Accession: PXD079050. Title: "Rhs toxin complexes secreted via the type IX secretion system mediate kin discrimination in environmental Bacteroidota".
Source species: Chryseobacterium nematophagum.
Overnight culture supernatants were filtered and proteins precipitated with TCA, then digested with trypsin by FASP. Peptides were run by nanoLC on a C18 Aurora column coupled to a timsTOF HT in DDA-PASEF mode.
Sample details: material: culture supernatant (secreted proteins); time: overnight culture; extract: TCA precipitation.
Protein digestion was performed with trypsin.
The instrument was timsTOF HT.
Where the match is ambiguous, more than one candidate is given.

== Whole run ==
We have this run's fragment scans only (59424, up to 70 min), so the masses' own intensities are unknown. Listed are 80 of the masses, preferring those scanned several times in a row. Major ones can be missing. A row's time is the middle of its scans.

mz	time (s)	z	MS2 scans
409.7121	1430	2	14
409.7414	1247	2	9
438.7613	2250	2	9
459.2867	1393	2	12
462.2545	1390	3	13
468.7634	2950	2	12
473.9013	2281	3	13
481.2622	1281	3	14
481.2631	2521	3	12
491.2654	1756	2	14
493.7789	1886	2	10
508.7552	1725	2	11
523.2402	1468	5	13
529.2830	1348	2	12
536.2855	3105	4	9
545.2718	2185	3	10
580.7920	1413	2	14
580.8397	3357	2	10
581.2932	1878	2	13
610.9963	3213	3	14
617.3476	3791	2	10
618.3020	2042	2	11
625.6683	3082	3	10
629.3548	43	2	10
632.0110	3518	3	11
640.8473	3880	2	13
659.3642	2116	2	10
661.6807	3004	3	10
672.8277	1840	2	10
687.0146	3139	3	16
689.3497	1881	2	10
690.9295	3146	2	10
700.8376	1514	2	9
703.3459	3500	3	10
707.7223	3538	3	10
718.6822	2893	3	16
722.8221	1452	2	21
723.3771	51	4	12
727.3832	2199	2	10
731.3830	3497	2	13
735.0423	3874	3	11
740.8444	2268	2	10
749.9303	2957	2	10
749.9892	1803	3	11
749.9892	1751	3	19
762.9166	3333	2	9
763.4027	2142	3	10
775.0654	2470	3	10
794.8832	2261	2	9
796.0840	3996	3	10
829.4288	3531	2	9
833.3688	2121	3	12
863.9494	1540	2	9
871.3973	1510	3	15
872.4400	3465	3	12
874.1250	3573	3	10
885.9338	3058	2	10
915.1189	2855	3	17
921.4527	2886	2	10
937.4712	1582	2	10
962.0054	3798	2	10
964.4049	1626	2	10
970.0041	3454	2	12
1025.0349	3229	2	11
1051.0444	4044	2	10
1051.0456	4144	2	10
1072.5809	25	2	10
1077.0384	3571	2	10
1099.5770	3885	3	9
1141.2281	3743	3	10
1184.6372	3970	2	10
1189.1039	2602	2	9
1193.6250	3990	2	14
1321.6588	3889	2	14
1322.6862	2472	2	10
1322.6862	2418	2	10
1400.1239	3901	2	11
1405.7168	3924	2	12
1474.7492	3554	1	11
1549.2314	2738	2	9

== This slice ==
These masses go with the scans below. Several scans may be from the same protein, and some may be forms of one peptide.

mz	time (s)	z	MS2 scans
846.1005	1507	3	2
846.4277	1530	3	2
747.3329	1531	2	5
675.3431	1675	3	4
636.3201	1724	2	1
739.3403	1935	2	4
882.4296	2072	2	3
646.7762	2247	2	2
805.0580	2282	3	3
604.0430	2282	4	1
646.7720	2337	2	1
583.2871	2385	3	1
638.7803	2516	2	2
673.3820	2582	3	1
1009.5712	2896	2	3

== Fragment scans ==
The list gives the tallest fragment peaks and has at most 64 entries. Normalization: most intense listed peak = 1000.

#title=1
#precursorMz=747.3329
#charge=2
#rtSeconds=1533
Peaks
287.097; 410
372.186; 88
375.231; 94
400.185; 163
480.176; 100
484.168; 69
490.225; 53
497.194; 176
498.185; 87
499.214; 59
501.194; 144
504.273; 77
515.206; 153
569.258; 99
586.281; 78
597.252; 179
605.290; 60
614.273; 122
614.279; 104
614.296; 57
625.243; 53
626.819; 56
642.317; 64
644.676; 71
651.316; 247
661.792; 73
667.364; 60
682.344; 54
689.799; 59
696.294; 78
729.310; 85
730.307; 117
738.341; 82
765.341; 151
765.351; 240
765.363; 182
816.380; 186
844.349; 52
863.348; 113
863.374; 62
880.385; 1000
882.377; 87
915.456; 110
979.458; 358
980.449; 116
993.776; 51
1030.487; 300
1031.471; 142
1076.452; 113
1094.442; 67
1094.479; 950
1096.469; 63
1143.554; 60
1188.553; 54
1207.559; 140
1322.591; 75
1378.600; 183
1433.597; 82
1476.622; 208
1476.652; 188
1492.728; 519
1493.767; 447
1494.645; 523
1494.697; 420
Marked peaks: 287.097 = b3; 372.186 = a4; 375.231 = y3; 400.185 = b4; 490.225 = y8++; 497.194 = b5-H2O; 498.185 = b5-NH3; 504.273 = y4; 515.206 = b5; 586.281 = a6; 597.252 = b6-NH3; 614.279 = b6; 651.316 = y5; 661.792 = y11++; 729.310 = b7; 765.351 = y6; 816.380 = y7-CH4SO; 863.348 = y7-NH3; 880.385 = y7; 915.456 = y8-CH4SO; 979.458 = y8; 1076.452 = y9-H2O; 1094.479 = y9; 1207.559 = y10; 1322.591 = y11
Plausible peptides:
1) NGDIDVDNM[Oxidation]EVTR, 99%

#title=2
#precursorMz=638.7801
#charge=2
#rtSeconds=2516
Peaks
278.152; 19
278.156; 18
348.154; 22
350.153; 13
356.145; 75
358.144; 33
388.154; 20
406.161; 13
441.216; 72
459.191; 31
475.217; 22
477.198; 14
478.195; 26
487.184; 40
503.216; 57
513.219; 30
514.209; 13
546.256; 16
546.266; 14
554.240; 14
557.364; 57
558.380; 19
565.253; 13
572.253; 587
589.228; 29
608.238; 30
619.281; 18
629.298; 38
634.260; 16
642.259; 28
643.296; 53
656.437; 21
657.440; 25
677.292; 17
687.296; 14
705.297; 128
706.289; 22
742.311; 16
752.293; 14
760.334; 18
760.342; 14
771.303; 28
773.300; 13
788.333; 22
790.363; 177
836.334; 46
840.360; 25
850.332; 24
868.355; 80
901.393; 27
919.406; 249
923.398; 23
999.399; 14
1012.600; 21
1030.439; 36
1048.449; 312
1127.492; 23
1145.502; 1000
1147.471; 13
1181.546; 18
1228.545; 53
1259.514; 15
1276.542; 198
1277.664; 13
Marked peaks: 278.152 = y2; 348.154 = internal EFA; 350.153 = internal FAM; 356.145 = internal PEE; 358.144 = b3; 406.161 = internal EEF; 441.216 = y3; 459.191 = a4; 477.198 = internal EEFA; 487.184 = b4; 503.216 = internal PEEF; 513.219 = internal FAMY; 572.253 = y4; 634.260 = b5; 643.296 = y5; 705.297 = b6; 790.363 = y6; 836.334 = b7; 901.393 = y7-H2O; 919.406 = y7; 999.399 = b8; 1030.439 = y8-H2O; 1048.449 = y8; 1127.492 = y9-H2O; 1145.502 = y9; 1276.542 = prec
Plausible peptides:
1) MPEEFAMYMK, 99%

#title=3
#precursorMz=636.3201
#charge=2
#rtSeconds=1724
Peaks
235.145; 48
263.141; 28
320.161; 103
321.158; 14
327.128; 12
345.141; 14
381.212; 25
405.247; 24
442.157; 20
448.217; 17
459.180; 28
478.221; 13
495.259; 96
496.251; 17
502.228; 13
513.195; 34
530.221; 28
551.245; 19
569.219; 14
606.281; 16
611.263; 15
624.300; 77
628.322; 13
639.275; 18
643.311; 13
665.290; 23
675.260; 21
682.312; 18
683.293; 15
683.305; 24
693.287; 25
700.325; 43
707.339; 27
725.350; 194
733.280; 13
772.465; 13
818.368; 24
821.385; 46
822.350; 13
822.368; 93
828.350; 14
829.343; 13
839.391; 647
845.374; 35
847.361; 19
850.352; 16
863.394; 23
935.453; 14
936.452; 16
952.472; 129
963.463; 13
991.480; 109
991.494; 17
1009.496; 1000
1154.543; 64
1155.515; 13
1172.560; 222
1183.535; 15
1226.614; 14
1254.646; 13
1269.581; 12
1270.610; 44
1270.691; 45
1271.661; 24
Marked peaks: 235.145 = a2; 263.141 = b2; 320.161 = b3; 327.128 = internal NTE-H2O; 345.141 = internal NTE; 381.212 = y3; 448.217 = internal YGIN; 495.259 = y4; 496.251 = y9-H2O++; 606.281 = y5-H2O; 624.300 = y5; 707.339 = y6-H2O; 725.350 = y6; 821.385 = y7-H2O; 822.368 = y7-NH3; 839.391 = y7; 935.453 = y8-NH3; 936.452 = y8-NH3 isotope; 952.472 = y8; 991.480 = y9-H2O; 1009.496 = y9; 1154.543 = y10-H2O; 1172.560 = y10
Plausible peptides:
1) VYGINTENAYK, 99%

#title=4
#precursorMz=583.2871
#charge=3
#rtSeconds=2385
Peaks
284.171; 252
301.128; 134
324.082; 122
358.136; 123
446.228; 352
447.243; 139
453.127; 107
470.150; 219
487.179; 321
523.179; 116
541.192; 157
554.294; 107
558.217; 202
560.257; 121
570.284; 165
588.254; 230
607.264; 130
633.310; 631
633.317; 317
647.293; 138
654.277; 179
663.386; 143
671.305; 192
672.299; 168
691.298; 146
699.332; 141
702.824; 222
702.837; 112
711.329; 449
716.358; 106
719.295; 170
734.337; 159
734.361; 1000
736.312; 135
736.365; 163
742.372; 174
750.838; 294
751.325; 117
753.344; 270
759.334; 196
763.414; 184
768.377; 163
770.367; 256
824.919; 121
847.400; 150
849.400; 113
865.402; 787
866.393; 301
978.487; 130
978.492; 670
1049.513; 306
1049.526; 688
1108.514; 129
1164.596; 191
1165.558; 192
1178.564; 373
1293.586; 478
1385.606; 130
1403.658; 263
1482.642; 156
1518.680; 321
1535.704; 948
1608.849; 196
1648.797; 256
Marked peaks: 284.171 = y2; 301.128 = internal YH; 358.136 = internal NQD; 447.243 = y3; 487.179 = internal NQDE; 570.284 = b5; 588.254 = internal TWYH; 633.317 = y4; 647.293 = y10++; 699.332 = b6; 702.824 = y11-NH3++; 711.329 = y11++; 716.358 = y5-H2O; 734.361 = y5; 742.372 = a7; 753.344 = b7-NH3; 759.334 = y12-H2O++; 770.367 = b7; 847.400 = y6-H2O; 865.402 = y6; 978.487 = y7; 1049.526 = y8; 1178.564 = y9; 1293.586 = y10; 1403.658 = y11-H2O; 1518.680 = y12-NH3; 1535.704 = y12; 1648.797 = y13
Plausible peptides:
1) VINQDEALMTWYHK, 99%

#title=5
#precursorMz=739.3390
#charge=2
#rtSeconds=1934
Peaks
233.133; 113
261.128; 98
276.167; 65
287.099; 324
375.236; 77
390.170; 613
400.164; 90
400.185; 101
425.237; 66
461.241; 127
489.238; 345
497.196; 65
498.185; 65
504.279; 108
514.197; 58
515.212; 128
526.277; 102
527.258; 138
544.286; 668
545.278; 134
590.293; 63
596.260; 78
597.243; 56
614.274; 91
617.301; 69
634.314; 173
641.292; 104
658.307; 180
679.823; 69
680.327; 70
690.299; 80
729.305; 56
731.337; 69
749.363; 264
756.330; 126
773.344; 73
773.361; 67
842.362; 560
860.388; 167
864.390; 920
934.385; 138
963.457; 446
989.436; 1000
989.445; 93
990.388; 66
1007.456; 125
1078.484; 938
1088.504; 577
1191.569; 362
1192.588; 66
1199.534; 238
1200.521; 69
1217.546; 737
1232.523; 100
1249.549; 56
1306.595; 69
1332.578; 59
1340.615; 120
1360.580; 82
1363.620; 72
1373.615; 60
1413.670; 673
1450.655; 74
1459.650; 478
Against scan 1, the neutral mass is about 15.99 Da lighter. The peaks in common include scan 1's b3, b4, b5, b6, b7, y3 and y4. Moved by the same mass: that scan's y6 to 749.363, y7 to 864.390, y8 to 963.457, y9 to 1078.484, y10 to 1191.569.
Marked peaks: 276.167 = y2; 287.099 = b3; 375.236 = y3; 400.185 = b4; 497.196 = b5-H2O; 498.185 = b5-NH3; 504.279 = y4; 515.212 = b5; 614.274 = b6; 729.305 = b7; 749.363 = y6; 864.390 = y7; 963.457 = y8; 1078.484 = y9; 1191.569 = y10; 1306.595 = y11; 1363.620 = y12
Plausible peptides:
1) NGDIDVDNMEVTR, 99%

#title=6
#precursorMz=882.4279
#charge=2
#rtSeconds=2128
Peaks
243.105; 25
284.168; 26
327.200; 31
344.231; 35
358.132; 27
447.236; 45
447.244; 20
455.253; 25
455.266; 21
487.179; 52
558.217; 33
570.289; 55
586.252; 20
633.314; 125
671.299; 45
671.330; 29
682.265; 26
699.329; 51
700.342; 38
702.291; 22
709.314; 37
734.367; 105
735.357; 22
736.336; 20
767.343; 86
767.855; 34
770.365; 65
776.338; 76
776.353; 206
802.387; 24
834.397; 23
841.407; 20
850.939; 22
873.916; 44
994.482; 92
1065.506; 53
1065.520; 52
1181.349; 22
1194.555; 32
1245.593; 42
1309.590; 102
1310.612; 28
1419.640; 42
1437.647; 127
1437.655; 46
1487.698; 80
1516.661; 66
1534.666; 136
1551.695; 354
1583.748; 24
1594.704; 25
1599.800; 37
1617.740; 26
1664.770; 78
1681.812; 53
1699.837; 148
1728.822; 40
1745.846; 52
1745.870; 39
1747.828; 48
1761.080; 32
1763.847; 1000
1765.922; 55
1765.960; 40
Against scan 4, this peptide measures about 16.00 Da heavier. Shared peaks include that scan's b5, b6, b7, y2, y3, y4 and y5. Moved by the same mass: that scan's y7 to 994.482, y8 to 1065.520, y9 to 1194.555, y10 to 1309.590, y12 to 1551.695.
Marked peaks: 284.168 = y2; 327.200 = b3; 447.236 = y3; 455.266 = b4; 487.179 = internal NQDE; 570.289 = b5; 633.314 = y4; 699.329 = b6; 734.367 = y5; 767.343 = y12-H2O++; 770.365 = b7; 776.353 = y12++; 873.916 = prec-NH3++; 994.482 = y7; 1065.520 = y8; 1194.555 = y9; 1245.593 = y10-CH4SO; 1309.590 = y10; 1419.640 = y11-H2O; 1437.647 = y11; 1487.698 = y12-CH4SO; 1534.666 = y12-NH3; 1551.695 = y12; 1617.740 = b13; 1664.770 = y13; 1763.847 = prec
Plausible peptides:
1) VINQDEALM[Oxidation]TWYHK, 99%

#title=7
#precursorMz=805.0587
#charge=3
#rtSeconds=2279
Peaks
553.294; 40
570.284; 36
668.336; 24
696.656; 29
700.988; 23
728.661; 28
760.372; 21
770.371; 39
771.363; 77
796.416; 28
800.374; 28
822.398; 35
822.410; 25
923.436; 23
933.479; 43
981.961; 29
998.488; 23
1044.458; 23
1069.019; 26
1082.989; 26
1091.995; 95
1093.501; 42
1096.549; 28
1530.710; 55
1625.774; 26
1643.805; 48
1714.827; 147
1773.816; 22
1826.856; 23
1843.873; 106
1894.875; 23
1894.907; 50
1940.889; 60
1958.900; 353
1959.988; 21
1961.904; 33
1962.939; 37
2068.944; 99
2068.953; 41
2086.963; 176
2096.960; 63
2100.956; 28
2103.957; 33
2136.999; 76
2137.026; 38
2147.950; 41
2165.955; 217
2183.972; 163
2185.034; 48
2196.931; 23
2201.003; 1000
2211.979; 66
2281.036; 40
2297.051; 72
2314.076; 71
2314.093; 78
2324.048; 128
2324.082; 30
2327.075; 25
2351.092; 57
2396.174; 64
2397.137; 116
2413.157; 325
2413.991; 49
Against scan 6, the neutral mass is about 649.31 Da heavier. Shared peaks include scan 6's b5 and b7. Shifted by that mass: that scan's y2 to 933.479 (y8 here), y3 to 1096.549 (y9 here), y7 to 1643.805 (y13 here), y8 to 1714.827 (y14 here), y9 to 1843.873 (y15 here).
Marked peaks: 553.294 = y5; 570.284 = b5; 668.336 = y6; 770.371 = b7; 796.416 = y7; 800.374 = b13-H2O++; 822.398 = y13++; 933.479 = y8; 1091.995 = y18-H2O++; 1096.549 = y9; 1530.710 = y12; 1625.774 = y13-H2O; 1643.805 = y13; 1714.827 = y14; 1826.856 = y15-NH3; 1843.873 = y15; 1894.907 = y16-CH4SO; 1940.889 = y16-H2O; 1958.900 = y16; 2068.944 = y17-H2O; 2086.963 = y17; 2136.999 = y18-CH4SO; 2183.972 = y18-NH3; 2201.003 = y18; 2297.051 = y19-NH3; 2314.076 = y19; 2413.157 = prec
Plausible peptides:
1) VINQDEALM[Oxidation]TWYHKDFATSK, 99%

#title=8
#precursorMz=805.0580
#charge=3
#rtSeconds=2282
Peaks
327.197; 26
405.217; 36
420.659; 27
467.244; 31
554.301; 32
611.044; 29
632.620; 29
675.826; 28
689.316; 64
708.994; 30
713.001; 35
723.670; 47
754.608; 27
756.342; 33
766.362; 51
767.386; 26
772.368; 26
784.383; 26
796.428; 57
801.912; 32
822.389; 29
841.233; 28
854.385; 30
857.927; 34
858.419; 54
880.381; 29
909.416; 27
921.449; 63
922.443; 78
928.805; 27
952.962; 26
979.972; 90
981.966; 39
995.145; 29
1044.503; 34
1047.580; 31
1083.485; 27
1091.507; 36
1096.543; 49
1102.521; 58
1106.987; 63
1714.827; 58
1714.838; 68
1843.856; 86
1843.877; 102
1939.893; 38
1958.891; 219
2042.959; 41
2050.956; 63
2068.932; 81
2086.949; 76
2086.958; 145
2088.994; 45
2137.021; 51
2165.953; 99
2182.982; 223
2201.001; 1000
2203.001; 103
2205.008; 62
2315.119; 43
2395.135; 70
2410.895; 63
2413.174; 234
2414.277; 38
The same precursor as scan 7 and at about the same time. The peaks in common include that scan's y7, y9, y13++, y14, y15, y16, y17 and y18.
Marked peaks: 327.197 = b3; 467.244 = y8++; 796.428 = y7; 822.389 = y13++; 857.927 = y14++; 922.443 = y15++; 1096.543 = y9; 1714.827 = y14; 1843.856 = b15-NH3; 1843.877 = y15; 1958.891 = y16; 2068.932 = y17-H2O; 2086.958 = y17; 2182.982 = y18-H2O; 2201.001 = y18
Plausible peptides:
1) VINQDEALM[Oxidation]TWYHKDFATSK, 90%

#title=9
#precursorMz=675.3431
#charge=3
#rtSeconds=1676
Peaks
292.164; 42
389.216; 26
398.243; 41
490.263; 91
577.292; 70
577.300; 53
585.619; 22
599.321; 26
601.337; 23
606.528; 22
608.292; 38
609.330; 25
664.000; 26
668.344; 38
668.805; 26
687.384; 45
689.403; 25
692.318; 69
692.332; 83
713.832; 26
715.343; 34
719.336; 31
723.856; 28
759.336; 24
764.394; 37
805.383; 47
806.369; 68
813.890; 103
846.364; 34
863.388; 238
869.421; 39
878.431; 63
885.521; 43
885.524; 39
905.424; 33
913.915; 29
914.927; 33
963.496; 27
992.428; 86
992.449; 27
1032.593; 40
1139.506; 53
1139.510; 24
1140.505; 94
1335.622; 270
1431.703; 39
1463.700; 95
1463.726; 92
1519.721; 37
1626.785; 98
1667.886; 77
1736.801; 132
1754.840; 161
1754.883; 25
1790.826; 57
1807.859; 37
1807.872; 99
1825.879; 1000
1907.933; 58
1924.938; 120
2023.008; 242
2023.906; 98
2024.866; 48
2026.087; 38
Marked peaks: 292.164 = internal YK; 389.216 = y3; 398.243 = b4; 490.263 = y4; 577.292 = y5; 585.619 = y15+++; 689.403 = b6; 692.318 = y6; 723.856 = y13-NH3++; 805.383 = y14-NH3++; 806.369 = y7; 813.890 = y14++; 846.364 = y8-NH3; 863.388 = y8; 869.421 = y15-NH3++; 885.521 = b8; 992.428 = y9; 1032.593 = b9; 1139.506 = y10; 1335.622 = y12; 1463.700 = y13; 1626.785 = y14; 1736.801 = y15-H2O; 1754.840 = y15; 1807.859 = y16-H2O; 1825.879 = y16; 1907.933 = y17-NH3; 1924.938 = y17
Plausible peptides:
1) VVAQYKPVFEGNDSTQNK, 99%

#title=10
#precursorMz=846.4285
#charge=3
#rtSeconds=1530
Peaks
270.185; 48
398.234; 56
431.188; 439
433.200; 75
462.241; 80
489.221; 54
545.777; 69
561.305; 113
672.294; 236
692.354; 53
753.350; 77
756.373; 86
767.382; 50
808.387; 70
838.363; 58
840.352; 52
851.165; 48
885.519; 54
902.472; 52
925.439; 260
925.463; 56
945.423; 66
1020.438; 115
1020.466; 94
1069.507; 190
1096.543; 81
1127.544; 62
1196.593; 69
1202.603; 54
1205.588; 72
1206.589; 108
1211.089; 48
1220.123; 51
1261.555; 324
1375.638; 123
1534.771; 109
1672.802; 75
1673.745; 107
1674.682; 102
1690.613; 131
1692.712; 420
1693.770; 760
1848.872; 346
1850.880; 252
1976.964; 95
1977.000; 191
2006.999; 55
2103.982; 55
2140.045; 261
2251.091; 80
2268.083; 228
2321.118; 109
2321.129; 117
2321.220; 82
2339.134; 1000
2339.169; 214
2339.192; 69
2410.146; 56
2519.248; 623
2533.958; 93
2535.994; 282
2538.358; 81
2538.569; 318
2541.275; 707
Marked peaks: 270.185 = b3; 398.234 = b4; 545.777 = y10++; 561.305 = b5; 753.350 = y14++; 885.519 = b8; 902.472 = y8; 1096.543 = b20++; 1205.588 = y11; 1211.089 = y22-NH3++; 1534.771 = b14; 1848.872 = y17; 1976.964 = y18; 2006.999 = b18; 2140.045 = y19; 2251.091 = y20-NH3; 2268.083 = y20; 2321.118 = y21-H2O; 2339.134 = y21
Plausible peptides:
1) VVAQYKPVFEGNDSTQ[Deamidated]NKANQAK, 35%
2) VVAQYKPVFEGNDSTQNKAN[Deamidated]QAK, 30%
3) VVAQYKPVFEGNDSTQN[Deamidated]KANQAK, 25%
4) VVAQYKPVFEGNDSTQNKANQ[Deamidated]AK, 10%

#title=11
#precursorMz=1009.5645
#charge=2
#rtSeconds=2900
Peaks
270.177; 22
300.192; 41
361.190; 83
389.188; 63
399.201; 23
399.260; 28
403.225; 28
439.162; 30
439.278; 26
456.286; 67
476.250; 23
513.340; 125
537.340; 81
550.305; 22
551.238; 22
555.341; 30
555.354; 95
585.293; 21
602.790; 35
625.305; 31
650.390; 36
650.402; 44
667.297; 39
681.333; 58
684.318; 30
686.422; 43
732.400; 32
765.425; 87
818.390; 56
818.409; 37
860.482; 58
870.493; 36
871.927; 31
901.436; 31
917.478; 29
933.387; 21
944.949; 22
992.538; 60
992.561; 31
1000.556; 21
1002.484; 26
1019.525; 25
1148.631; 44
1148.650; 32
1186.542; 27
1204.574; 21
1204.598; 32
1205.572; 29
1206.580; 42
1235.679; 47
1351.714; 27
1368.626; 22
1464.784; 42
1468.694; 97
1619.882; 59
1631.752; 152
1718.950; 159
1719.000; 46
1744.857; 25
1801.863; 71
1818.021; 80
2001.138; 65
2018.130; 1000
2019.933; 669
Marked peaks: 300.192 = b3; 399.260 = b4; 456.286 = b5; 513.340 = y5; 537.340 = b6-H2O; 555.354 = b6; 650.402 = y6; 732.400 = y14++; 765.425 = y7; 870.493 = b9; 992.561 = y9; 1000.556 = prec-H2O++; 1148.650 = y11; 1235.679 = y12; 1351.714 = b14-NH3; 1619.882 = y16; 1718.950 = y17; 1818.021 = y18; 2018.130 = prec
Plausible peptides:
1) TVVVGVLDSGVQVDHPGLVK, 99%
Looks chimeric with: MSGIYTYGETVHMFVER/2 at m/z 1010.47, with 389.188 = b4; 550.305 = y4; 1468.694 = y12; 1631.752 = y13; 1801.863 = y15

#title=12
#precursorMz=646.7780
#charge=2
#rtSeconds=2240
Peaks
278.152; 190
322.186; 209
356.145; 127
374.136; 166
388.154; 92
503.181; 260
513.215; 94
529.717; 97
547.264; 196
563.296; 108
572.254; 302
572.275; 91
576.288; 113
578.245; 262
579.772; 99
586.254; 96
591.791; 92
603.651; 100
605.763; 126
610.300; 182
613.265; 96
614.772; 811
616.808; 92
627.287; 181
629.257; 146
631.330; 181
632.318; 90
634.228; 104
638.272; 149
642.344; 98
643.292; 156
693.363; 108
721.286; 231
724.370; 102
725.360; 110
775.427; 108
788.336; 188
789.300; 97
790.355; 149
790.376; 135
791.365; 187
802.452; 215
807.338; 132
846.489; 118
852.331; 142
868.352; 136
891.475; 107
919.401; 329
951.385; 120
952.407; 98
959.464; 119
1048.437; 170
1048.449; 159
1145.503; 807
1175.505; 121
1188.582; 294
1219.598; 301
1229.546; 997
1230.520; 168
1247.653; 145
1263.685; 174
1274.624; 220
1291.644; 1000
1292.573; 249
Against scan 2, the neutral mass is about 16.00 Da heavier. Recurring here: that scan's y2, y4, y5, y6, y7, y8 and y9. Shifted by that mass: that scan's b3 to 374.136, b4 to 503.181, b6 to 721.286, b7 to 852.331.
Marked peaks: 278.152 = y2; 356.145 = internal PEE; 374.136 = b3; 503.181 = b4; 513.215 = internal FAMY; 572.254 = y4; 614.772 = prec-CH4SO++; 643.292 = y5; 721.286 = b6; 790.355 = y6; 852.331 = b7; 919.401 = y7; 951.385 = b8-CH4SO; 1048.449 = y8; 1145.503 = y9
Plausible peptides:
1) M[Oxidation]PEEFAMYMK, 99%

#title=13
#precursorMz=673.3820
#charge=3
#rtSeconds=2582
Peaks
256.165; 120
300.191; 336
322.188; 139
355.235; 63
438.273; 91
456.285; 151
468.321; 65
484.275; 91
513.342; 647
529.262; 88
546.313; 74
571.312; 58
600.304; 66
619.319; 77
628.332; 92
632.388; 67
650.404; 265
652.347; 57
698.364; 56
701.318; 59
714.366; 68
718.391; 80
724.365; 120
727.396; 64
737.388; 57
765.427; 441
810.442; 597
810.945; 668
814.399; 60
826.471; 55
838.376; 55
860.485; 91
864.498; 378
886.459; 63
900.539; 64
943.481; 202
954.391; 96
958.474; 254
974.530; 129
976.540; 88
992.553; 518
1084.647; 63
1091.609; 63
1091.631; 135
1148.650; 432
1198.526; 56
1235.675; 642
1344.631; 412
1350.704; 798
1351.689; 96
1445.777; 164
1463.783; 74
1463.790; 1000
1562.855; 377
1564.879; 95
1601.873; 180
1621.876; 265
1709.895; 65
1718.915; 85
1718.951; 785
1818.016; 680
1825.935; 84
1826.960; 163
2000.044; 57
The same neutral mass as scan 11, in a different charge state, but 5 min earlier. Shared peaks include that scan's y5, y6, y7, y9, y11, y12, y17 and y18.
Marked peaks: 256.165 = internal VVG; 300.191 = b3; 355.235 = internal VVVG; 438.273 = b5-H2O; 456.285 = b5; 513.342 = y5; 546.313 = y10++; 650.404 = y6; 765.427 = y7; 810.442 = y16++; 810.945 = y16++ isotope; 864.498 = y8; 974.530 = y9-H2O; 992.553 = y9; 1091.631 = y10; 1148.650 = y11; 1235.675 = y12; 1350.704 = y13; 1445.777 = y14-H2O; 1463.783 = y14; 1562.855 = y15; 1601.873 = y16-H2O; 1718.951 = y17; 1818.016 = y18
Plausible peptides:
1) TVVVGVLDSGVQVDHPGLVK, 99%

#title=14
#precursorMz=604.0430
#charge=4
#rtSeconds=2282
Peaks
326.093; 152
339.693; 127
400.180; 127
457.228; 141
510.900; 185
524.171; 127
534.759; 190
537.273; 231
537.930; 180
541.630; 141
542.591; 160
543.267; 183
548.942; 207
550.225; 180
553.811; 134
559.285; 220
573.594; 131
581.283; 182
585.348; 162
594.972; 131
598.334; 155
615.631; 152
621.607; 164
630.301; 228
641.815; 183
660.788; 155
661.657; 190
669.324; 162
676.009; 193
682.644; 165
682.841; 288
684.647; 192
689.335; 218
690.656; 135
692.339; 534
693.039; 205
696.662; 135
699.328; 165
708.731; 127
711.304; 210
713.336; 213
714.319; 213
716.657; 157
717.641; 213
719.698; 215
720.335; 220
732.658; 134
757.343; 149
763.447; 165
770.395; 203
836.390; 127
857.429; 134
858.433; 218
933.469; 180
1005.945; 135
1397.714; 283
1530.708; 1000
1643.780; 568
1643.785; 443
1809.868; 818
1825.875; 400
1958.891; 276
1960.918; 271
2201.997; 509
Same neutral mass as scan 7, at another charge and at about the same time. Shared peaks include scan 7's y8, y12, y13 and y16.
Marked peaks: 510.900 = y12+++; 641.815 = y10++; 692.339 = y11++; 699.328 = b6; 757.343 = y12-NH3++; 933.469 = y8; 1530.708 = y12; 1643.785 = y13; 1825.875 = y15-H2O; 1958.891 = y16
Plausible peptides:
1) VINQDEALM[Oxidation]TWYHKDFATSK, 90%

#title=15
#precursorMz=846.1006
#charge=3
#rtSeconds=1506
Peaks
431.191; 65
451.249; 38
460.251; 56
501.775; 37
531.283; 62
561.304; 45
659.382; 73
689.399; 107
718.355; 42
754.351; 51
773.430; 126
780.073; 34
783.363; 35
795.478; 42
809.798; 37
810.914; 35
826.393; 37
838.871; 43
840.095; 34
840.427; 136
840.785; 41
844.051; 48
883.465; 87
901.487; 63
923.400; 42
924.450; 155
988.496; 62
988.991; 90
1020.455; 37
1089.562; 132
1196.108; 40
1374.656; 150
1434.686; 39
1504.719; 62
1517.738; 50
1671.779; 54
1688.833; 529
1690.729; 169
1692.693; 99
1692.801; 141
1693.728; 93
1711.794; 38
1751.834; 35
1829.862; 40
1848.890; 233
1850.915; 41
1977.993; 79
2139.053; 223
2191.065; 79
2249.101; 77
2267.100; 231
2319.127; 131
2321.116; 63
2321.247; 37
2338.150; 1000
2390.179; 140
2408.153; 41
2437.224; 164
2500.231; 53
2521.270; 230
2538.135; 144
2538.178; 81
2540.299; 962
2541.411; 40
Relative to scan 9, the neutral mass is about 512.27 Da heavier. Recurring here: that scan's b6. Moved by the same mass: scan 9's y3 to 901.487 (y8 here), y5 to 1089.562 (y10 here), y9 to 1504.719 (y14 here), y14 to 2139.053 (y19 here), y15 to 2267.100 (y20 here).
Marked peaks: 431.191 = internal STQN; 451.249 = y8++; 460.251 = y4; 501.775 = y9++; 531.283 = y5; 561.304 = b5; 659.382 = y6; 689.399 = b6; 773.430 = y7; 826.393 = y15++; 840.095 = prec-H2O+++; 840.427 = prec-NH3+++; 901.487 = y8; 924.450 = y17++; 988.496 = y18++; 988.991 = y18++ isotope; 1089.562 = y10; 1504.719 = y14; 1517.738 = b14-NH3; 1829.862 = y17-H2O; 2139.053 = y19; 2191.065 = b20; 2249.101 = y20-H2O; 2267.100 = y20; 2319.127 = b21; 2321.116 = y21-NH3; 2338.150 = y21; 2390.179 = b22; 2437.224 = y22
Plausible peptides:
1) VVAQYKPVFEGNDSTQNKANQAK, 99%

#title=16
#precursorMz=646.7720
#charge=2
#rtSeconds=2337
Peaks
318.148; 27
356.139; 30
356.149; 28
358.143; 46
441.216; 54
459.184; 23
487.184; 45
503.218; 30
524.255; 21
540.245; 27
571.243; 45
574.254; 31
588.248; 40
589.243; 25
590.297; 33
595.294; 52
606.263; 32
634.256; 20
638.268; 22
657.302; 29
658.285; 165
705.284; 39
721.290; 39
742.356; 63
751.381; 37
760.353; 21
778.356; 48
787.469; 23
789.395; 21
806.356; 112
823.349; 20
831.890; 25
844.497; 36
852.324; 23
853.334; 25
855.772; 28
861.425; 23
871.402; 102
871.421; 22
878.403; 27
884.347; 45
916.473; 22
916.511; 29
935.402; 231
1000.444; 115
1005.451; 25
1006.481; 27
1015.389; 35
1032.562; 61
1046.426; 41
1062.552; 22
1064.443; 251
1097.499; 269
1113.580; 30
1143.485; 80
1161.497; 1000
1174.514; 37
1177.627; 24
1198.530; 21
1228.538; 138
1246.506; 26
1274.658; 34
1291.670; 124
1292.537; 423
Compared with scan 2, the neutral mass is about 15.98 Da heavier. The peaks in common include scan 2's b3, b4, b5, b6 and y3. Moved by the same mass: scan 2's b7 to 852.324, b8 to 1015.389, y4 to 588.248, y6 to 806.356, y7 to 935.402.
Marked peaks: 358.143 = b3; 441.216 = y3; 487.184 = b4; 524.255 = y4-CH4SO; 574.254 = internal PEEFA; 588.248 = y4; 595.294 = y5-CH4SO; 606.263 = a5; 634.256 = b5; 705.284 = b6; 721.290 = internal PEEFAM[Oxidation]; 742.356 = y6-CH4SO; 806.356 = y6; 852.324 = b7; 853.334 = b7 isotope; 871.402 = y7-CH4SO; 935.402 = y7; 1000.444 = y8-CH4SO; 1015.389 = b8; 1046.426 = y8-H2O; 1064.443 = y8; 1097.499 = y9-CH4SO; 1143.485 = y9-H2O; 1161.497 = y9; 1292.537 = prec
Plausible peptides:
1) MPEEFAM[Oxidation]YMK, 99%

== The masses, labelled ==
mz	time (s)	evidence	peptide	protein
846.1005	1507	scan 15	VVAQYKPVFEGNDSTQNKANQAK	Peptidase S8 (A0A3M7L7S0)
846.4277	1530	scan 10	VVAQYKPVFEGNDSTQ[Deamidated]NKANQAK (site uncertain)	Peptidase S8 (A0A3M7L7S0)
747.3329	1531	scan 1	NGDIDVDNM[Oxidation]EVTR	Peptidase S8 (A0A3M7L7S0)
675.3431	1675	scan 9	VVAQYKPVFEGNDSTQNK	Peptidase S8 (A0A3M7L7S0)
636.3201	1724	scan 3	VYGINTENAYK	Peptidase S8 (A0A3M7L7S0)
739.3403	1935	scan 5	NGDIDVDNMEVTR	Peptidase S8 (A0A3M7L7S0)
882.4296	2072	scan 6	VINQDEALM[Oxidation]TWYHK	Peptidase S8 (A0A3M7L7S0)
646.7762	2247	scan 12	M[Oxidation]PEEFAMYMK	Peptidase S8 (A0A3M7L7S0)
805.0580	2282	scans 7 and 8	VINQDEALM[Oxidation]TWYHKDFATSK	Peptidase S8 (A0A3M7L7S0)
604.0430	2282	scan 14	VINQDEALM[Oxidation]TWYHKDFATSK	Peptidase S8 (A0A3M7L7S0)
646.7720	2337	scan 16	MPEEFAM[Oxidation]YMK	Peptidase S8 (A0A3M7L7S0)
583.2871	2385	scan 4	VINQDEALMTWYHK	Peptidase S8 (A0A3M7L7S0)
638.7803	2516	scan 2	MPEEFAMYMK	Peptidase S8 (A0A3M7L7S0)
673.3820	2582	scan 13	TVVVGVLDSGVQVDHPGLVK	Peptidase S8 (A0A3M7L7S0)
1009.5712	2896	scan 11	TVVVGVLDSGVQVDHPGLVK	Peptidase S8 (A0A3M7L7S0)

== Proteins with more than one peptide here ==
- Scans 1, 2, 3, 4, 5, 6, 7, 8, 9, 10, 11, 12, 13, 14, 15 and 16: 8 peptides of Peptidase S8 (D1632_14605, A0A3M7L7S0). These scans cover residues 26-56, 67-86 and 121-166 of its 556 residues.